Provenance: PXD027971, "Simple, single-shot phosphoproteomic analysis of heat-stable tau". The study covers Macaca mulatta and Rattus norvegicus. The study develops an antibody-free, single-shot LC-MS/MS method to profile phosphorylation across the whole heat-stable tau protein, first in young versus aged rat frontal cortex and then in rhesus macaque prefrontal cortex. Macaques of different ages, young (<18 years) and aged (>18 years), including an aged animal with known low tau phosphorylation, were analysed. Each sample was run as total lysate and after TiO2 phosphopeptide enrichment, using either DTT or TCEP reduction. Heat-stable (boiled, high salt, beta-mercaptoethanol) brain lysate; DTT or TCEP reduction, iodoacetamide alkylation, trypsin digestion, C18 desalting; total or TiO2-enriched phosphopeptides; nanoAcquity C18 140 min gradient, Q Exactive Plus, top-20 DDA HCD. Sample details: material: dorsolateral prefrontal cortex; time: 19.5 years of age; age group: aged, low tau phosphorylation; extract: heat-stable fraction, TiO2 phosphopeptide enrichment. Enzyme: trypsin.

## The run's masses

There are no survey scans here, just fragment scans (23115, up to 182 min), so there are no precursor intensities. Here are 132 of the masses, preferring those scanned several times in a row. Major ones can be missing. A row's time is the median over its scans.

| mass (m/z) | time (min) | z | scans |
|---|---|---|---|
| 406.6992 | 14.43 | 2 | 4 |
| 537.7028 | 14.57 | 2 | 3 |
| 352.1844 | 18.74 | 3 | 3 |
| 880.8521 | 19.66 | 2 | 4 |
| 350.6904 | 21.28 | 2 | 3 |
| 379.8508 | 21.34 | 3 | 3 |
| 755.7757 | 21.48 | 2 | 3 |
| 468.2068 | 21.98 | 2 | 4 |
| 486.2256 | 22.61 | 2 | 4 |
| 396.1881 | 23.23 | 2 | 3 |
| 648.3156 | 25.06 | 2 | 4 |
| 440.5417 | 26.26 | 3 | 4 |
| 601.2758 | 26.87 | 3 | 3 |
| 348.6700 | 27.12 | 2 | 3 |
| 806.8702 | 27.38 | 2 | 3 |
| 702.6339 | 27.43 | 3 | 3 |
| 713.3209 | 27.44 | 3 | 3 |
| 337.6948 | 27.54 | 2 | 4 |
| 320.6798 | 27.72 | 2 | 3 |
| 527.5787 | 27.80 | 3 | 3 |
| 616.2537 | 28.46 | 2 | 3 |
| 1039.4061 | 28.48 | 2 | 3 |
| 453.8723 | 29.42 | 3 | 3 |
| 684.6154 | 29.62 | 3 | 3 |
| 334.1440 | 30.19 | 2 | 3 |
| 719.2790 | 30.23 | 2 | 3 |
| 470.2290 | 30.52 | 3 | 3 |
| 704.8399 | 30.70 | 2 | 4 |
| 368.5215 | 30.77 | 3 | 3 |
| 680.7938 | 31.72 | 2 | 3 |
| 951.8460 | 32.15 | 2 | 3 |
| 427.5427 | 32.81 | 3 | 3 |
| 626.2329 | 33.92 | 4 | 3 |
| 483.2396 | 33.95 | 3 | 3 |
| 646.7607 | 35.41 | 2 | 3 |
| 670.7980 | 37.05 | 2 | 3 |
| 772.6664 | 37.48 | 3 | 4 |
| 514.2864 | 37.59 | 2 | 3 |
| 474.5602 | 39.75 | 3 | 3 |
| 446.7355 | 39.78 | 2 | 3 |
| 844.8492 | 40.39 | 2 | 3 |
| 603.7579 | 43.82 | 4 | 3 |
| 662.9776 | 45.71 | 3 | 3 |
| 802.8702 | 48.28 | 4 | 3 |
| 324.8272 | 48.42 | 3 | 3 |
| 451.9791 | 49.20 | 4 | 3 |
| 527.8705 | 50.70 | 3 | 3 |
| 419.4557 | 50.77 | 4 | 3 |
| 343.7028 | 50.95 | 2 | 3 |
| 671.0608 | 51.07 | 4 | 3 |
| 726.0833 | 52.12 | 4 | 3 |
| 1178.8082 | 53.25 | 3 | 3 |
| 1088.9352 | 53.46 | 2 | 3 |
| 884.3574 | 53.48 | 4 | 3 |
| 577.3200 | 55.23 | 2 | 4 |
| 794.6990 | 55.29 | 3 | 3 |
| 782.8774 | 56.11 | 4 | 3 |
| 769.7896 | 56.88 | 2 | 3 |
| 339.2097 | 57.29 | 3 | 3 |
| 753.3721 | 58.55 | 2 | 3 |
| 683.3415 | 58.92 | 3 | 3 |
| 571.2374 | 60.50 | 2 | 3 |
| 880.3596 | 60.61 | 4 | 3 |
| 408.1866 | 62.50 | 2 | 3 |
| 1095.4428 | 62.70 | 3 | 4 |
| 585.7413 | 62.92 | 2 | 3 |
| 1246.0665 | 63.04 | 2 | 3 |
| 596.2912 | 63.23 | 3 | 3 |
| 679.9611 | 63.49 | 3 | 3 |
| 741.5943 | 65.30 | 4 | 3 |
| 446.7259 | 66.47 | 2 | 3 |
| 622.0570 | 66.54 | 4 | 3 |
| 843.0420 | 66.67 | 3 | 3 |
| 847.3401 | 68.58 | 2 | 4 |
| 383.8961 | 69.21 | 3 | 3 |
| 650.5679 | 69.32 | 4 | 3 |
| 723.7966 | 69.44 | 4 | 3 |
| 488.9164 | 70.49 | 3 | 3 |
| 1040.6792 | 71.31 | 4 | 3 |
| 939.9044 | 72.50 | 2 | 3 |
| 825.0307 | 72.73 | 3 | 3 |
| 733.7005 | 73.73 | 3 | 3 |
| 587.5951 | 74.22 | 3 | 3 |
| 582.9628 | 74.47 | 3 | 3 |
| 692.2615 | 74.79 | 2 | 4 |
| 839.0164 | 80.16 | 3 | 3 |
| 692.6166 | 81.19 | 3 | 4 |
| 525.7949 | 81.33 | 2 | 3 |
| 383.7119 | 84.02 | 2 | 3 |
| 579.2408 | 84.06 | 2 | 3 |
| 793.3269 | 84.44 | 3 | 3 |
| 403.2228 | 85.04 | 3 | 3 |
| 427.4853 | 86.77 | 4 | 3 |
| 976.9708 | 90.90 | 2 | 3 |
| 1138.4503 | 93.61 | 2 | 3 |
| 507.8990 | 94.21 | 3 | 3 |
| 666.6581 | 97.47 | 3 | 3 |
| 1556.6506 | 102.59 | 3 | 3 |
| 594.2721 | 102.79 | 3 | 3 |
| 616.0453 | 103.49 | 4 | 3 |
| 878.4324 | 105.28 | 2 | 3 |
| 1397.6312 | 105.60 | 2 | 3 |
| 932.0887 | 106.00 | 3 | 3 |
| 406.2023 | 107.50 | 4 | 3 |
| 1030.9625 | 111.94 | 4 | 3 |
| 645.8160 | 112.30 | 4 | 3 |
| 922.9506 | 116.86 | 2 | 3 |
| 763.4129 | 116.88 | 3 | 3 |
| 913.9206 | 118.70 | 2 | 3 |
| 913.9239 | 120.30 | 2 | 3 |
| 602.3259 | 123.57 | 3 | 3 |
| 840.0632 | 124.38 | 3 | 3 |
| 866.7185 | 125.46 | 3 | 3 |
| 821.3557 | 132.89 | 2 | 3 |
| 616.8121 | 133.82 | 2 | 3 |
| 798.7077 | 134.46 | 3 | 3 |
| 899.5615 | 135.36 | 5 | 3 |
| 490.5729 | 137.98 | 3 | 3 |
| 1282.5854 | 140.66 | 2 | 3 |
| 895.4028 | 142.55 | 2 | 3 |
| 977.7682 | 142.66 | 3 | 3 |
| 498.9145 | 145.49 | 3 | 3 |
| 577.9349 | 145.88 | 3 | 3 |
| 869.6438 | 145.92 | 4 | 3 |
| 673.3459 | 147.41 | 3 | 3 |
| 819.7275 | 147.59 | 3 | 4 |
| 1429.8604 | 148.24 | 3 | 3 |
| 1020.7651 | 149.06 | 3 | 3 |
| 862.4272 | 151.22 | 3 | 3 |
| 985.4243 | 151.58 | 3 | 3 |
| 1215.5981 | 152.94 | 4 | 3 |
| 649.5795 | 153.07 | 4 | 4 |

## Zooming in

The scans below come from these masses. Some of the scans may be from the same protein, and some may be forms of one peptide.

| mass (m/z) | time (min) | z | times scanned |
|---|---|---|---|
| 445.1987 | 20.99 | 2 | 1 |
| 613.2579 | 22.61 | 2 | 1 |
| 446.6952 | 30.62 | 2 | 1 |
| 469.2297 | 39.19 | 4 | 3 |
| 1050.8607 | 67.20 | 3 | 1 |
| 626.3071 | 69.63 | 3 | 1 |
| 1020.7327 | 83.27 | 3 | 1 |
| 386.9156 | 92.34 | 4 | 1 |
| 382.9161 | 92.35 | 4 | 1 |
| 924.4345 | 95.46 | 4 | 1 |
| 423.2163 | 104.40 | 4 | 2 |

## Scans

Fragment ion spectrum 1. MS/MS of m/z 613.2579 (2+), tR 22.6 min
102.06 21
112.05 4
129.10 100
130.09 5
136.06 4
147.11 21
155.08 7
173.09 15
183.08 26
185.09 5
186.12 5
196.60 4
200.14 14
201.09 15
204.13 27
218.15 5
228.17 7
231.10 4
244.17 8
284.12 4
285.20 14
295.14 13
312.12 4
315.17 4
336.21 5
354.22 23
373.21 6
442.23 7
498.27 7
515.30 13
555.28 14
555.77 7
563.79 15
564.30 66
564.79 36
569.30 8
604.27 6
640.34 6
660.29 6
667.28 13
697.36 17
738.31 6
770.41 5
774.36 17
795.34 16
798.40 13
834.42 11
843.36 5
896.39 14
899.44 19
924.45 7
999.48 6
Leading candidate: EAETGAANAS[Phospho]PK (very high, 99%)
Source protein: Cyclin-G-associated kinase (GAK, H9EVQ6)
What each peak is: 102.06 = a1, 129.10 = y1-H2O, 130.09 = y1-NH3, 147.11 = y1, 173.09 = a2, 183.08 = b2-H2O, 201.09 = b2, 244.17 = y2, 312.12 = b3-H2O, 498.27 = y5-H3PO4, 569.30 = y6-H3PO4, 640.34 = y7-H3PO4, 667.28 = y6, 697.36 = y8-H3PO4, 738.31 = y7, 795.34 = y8, 798.40 = y9-H3PO4, 896.39 = y9

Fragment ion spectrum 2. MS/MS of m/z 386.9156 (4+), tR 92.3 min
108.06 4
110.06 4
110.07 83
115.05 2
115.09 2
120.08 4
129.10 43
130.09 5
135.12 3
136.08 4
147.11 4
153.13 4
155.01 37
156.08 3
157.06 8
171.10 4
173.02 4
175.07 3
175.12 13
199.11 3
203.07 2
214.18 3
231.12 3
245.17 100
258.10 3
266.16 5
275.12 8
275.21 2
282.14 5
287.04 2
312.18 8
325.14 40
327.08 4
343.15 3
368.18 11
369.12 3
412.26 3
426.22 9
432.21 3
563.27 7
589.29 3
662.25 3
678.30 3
Leading candidate: SDDKHM[Oxidation]HDHNHR (very high, 99%)
Source protein: Solute carrier family 39 member 10 (EGK_04640, G7N8J4)
What each peak is: 110.07 = immonium H, 175.07 = a2, 175.12 = y1, 203.07 = b2, 282.14 = y4++, 312.18 = y2, 426.22 = y3, 563.27 = y4, 678.30 = y5

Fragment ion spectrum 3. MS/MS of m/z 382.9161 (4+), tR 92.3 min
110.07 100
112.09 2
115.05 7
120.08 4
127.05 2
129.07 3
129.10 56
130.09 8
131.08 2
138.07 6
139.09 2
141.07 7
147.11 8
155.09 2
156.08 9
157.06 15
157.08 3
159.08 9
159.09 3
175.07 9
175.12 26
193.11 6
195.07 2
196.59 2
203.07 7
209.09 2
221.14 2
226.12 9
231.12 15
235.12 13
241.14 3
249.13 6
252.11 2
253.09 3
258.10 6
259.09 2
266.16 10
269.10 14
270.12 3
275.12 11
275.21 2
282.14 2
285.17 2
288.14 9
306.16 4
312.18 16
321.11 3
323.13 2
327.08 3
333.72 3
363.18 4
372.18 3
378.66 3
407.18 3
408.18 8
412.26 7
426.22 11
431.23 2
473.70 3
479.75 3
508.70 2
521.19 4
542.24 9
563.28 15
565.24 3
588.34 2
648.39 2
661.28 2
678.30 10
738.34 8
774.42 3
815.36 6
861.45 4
Relative to scan 2, the neutral mass is about 16.00 Da lighter. Shared peaks include scan 2's b2, y1, y2, y3, y4, y4++ and y5.
Leading candidate: SDDKHMHDHNHR (very high, 99%)
Source protein: Solute carrier family 39 member 10 (EGK_04640, G7N8J4)
What each peak is: 110.07 = immonium H, 112.09 = immonium R-NH3, 175.07 = a2, 175.12 = y1, 203.07 = b2, 252.11 = int. HN, 253.09 = int. HD, 266.16 = int. KH, 269.10 = int. HM, 282.14 = y4++, 312.18 = y2, 378.66 = prec-NH3++++, 408.18 = y6++, 426.22 = y3, 473.70 = y7++, 521.19 = int. HMHD, 542.24 = y8++, 563.28 = y4, 565.24 = b5-H2O, 661.28 = y5-NH3, 678.30 = y5, 815.36 = y6

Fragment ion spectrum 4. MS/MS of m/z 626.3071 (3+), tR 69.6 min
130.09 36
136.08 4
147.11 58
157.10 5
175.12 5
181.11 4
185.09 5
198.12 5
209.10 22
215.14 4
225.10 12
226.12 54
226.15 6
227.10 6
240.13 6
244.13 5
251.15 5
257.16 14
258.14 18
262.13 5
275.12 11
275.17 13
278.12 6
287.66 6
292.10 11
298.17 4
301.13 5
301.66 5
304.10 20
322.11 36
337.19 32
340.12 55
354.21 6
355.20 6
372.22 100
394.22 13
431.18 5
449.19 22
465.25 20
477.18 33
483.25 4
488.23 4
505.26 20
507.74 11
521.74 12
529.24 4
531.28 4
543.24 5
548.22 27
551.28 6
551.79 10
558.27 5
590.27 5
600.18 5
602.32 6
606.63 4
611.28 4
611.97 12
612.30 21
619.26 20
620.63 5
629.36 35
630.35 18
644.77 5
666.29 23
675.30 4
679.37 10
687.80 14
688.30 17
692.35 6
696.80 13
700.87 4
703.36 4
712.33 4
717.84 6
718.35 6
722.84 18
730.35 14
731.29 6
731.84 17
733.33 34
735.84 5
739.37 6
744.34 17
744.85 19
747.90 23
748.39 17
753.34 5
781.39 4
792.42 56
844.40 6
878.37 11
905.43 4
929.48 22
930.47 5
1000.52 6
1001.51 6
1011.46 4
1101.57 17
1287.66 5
Leading candidate: DSHHAARTAHYGSLPQK via the M+1 peak (high, 90%)
Source protein: Myelin basic protein (EGK_09789, A0A8J8YSG1)
What each peak is: 130.09 = y1-NH3, 136.08 = immonium Y, 147.11 = y1, 181.11 = int. HA-CO, 198.12 = int. PQ-CO, 209.10 = int. HA, 225.10 = int. SH, 226.12 = int. PQ, 257.16 = y2-H2O, 258.14 = y2-NH3, 275.12 = int. HH, 275.17 = y2, 298.17 = int. SLP, 301.13 = b6-H2O++, 322.11 = b3-H2O, 340.12 = b3, 354.21 = y3-H2O, 355.20 = y3-NH3, 372.22 = y3, 449.19 = a4, 465.25 = y8++, 477.18 = b4, 548.22 = b5, 551.28 = y10++, 551.79 = y10++ isotope, 619.26 = b6, 629.36 = y6, 687.80 = b13-NH3++, 688.30 = b13-NH3++ isotope, 744.34 = b14-NH3++, 744.85 = b14-NH3++ isotope, 792.42 = y7, 929.48 = y8, 1000.52 = y9, 1101.57 = y10

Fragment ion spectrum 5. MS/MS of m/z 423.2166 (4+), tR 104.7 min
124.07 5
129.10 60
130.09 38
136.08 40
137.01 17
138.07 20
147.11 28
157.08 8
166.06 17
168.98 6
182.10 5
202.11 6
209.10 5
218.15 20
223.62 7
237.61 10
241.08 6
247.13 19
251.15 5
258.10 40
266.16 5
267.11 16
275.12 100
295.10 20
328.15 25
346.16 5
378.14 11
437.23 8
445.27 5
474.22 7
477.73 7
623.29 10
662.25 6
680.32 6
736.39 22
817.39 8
Leading candidate: HHAQETLHYQNLAK (very high, 99%)
Source protein: Retinoic acid induced 1 (RAI1, A0A5F8A380)
What each peak is: 129.10 = y1-H2O, 130.09 = y1-NH3, 136.08 = immonium Y, 138.07 = b2++, 147.11 = y1, 209.10 = int. HA, 218.15 = y2, 237.61 = b4++, 247.13 = a2, 251.15 = int. LH, 275.12 = b2, 328.15 = b3-H2O, 346.16 = b3, 437.23 = y7++, 445.27 = y4, 474.22 = b4, 477.73 = b8++, 623.29 = b10++, 736.39 = y6, 817.39 = b7

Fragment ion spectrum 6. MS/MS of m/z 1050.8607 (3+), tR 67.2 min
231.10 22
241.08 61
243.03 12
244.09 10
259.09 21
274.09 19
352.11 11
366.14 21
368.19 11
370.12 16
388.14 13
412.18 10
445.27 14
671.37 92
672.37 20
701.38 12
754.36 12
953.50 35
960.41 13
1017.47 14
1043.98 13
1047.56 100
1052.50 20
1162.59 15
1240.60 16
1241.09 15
Leading candidate: no confident match

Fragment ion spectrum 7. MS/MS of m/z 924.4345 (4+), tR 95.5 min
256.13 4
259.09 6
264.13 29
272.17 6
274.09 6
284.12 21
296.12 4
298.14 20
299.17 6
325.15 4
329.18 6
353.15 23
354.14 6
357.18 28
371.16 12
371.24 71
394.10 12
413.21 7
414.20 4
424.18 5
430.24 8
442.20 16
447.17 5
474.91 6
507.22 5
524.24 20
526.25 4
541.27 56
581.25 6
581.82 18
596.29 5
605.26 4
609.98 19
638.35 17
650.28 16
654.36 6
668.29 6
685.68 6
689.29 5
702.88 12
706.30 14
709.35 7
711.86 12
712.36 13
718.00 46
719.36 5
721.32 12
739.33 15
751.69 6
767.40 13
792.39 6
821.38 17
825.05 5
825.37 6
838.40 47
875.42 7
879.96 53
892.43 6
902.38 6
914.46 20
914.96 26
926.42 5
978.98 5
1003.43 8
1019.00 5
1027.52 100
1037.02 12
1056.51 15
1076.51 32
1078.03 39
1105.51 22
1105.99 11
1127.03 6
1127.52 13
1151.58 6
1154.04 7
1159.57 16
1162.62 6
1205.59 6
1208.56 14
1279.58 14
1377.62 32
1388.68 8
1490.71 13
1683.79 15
Leading candidate: VAQNQPAEPDASAYTPES[Phospho]PQEELPSRPAPADVPR (very high, 99%)
Source protein: Junctional cadherin 5 associated (JCAD, F7F6K7)
What each peak is: 259.09 = int. EE, 272.17 = y2, 284.12 = int. PDA, 298.14 = int. PAE, 299.17 = b3, 371.24 = y3, 394.10 = int. PES[Phospho], 413.21 = b4, 524.24 = b5-NH3, 541.27 = b5, 581.25 = int. PAEPDA, 581.82 = y11++, 638.35 = y12++, 654.36 = y6, 702.88 = y13++, 709.35 = b7, 718.00 = y19+++, 751.69 = y20+++, 767.40 = y14++, 821.38 = b8-NH3, 838.40 = b8, 879.96 = y16++, 914.46 = y17-H3PO4++, 914.96 = y17-H3PO4++ isotope, 978.98 = y18-H3PO4++, 1027.52 = y19-H3PO4++, 1076.51 = y19++, 1078.03 = y20-H3PO4++, 1127.03 = y20++, 1159.57 = y21-H3PO4++, 1162.62 = y11, 1208.56 = b12, 1279.58 = b13

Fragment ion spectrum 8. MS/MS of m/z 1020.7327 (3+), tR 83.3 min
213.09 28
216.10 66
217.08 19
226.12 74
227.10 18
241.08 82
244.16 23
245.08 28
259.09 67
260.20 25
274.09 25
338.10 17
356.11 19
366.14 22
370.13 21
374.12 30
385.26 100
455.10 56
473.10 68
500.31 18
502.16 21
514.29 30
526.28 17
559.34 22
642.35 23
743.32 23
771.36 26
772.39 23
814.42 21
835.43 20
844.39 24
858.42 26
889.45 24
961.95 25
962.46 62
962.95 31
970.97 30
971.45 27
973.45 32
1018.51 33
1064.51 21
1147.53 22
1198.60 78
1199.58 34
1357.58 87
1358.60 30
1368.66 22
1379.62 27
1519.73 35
Leading candidate: SQSDLDDQHDYDSVAS[Phospho]DEDTDQEPLR (high, 85%)
Source protein: Arf-GAP domain-containing protein (EGK_08354, G7NGS2)
What each peak is: 216.10 = b2, 385.26 = y3, 514.29 = y4, 642.35 = y5, 858.42 = y7, 973.45 = y8, 1357.58 = y12-H3PO4

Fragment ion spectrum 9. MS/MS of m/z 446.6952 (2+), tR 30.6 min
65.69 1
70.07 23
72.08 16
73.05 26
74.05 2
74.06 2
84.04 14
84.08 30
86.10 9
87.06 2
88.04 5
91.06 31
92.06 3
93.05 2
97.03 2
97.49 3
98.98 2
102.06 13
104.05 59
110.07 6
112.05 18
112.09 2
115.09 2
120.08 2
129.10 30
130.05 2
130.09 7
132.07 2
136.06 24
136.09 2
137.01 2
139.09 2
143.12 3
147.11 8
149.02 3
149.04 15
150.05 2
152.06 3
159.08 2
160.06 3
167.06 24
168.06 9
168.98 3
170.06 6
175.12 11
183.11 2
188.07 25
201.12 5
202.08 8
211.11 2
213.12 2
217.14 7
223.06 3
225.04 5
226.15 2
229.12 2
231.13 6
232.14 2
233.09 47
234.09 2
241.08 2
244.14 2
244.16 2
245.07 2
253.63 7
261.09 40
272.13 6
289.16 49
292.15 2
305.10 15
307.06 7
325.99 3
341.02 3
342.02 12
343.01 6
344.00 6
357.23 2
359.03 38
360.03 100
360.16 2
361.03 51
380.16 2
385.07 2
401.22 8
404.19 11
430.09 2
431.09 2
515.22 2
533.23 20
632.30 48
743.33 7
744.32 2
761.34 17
Leading candidate: MEVEDNR (very high, 99%)
Source protein: Aquaporin-4 (EGK_09598, A0A8J8YNJ5)
What each peak is: 72.08 = immonium V, 84.04 = immonium E-H2O, 87.06 = immonium N, 88.04 = immonium D, 102.06 = immonium E, 104.05 = immonium M, 112.09 = immonium R-NH3, 175.12 = y1, 233.09 = a2, 261.09 = b2, 272.13 = y2-NH3, 289.16 = y2, 360.16 = b3, 404.19 = y3, 515.22 = y4-H2O, 533.23 = y4, 632.30 = y5, 743.33 = y6-H2O, 761.34 = y6

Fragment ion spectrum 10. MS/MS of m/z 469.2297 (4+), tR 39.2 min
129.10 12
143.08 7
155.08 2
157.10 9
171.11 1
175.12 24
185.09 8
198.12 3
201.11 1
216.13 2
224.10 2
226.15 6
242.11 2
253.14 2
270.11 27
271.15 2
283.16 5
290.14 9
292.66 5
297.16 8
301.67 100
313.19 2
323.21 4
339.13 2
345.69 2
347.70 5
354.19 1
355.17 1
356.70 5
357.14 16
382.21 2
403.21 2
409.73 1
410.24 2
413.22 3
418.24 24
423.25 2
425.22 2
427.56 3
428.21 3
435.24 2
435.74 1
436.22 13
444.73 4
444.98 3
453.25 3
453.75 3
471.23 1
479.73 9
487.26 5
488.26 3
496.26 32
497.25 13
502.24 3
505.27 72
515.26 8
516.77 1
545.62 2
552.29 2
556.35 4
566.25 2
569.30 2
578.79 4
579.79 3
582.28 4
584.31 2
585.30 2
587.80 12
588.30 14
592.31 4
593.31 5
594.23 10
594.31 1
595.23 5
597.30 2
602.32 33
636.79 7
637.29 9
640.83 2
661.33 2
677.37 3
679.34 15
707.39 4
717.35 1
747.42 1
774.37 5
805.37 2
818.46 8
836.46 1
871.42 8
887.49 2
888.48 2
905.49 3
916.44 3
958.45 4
Leading candidate: none found

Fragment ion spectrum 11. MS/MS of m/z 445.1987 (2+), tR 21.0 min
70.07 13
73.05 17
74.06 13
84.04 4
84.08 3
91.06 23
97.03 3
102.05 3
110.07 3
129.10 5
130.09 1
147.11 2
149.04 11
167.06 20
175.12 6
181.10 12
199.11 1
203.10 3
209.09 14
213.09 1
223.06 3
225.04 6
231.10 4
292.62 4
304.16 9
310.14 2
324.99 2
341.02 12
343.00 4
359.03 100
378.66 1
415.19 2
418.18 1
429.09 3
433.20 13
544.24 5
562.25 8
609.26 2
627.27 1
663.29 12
Leading candidate: EPTEEER (very high, 99%)
Source protein: Eukaryotic translation initiation factor 4H (EIF4H, F7HNN2)
What each peak is: 70.07 = immonium P, 74.06 = immonium T, 84.04 = immonium E-H2O, 102.05 = a1, 175.12 = y1, 199.11 = a2, 209.09 = b2-H2O, 304.16 = y2, 310.14 = b3-H2O, 415.19 = y3-H2O, 433.20 = y3, 544.24 = y4-H2O, 562.25 = y4, 663.29 = y5

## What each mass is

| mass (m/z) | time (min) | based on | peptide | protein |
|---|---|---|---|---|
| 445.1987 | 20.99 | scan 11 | EPTEEER | EIF4H |
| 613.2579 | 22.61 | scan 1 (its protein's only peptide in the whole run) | EAETGAANAS[Phospho]PK | GAK (rests on one peptide) |
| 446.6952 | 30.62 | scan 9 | MEVEDNR | Aquaporin-4 (A0A8J8YNJ5) |
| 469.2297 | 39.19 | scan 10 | unknown | - |
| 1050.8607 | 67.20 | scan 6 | unknown | - |
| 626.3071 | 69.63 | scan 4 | DSHHAARTAHYGSLPQK via the M+1 peak | Myelin basic protein (A0A8J8YSG1) |
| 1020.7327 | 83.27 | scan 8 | SQSDLDDQHDYDSVAS[Phospho]DEDTDQEPLR | Arf-GAP domain-containing protein (G7NGS2) |
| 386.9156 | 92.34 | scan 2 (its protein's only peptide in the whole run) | SDDKHM[Oxidation]HDHNHR | Solute carrier family 39 member 10 (G7N8J4) (rests on one peptide) |
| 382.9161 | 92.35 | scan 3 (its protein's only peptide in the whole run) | SDDKHMHDHNHR | Solute carrier family 39 member 10 (G7N8J4) (rests on one peptide) |
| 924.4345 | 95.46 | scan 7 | VAQNQPAEPDASAYTPES[Phospho]PQEELPSRPAPADVPR | JCAD |
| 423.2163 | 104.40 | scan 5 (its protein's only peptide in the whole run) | HHAQETLHYQNLAK | RAI1 (rests on one peptide) |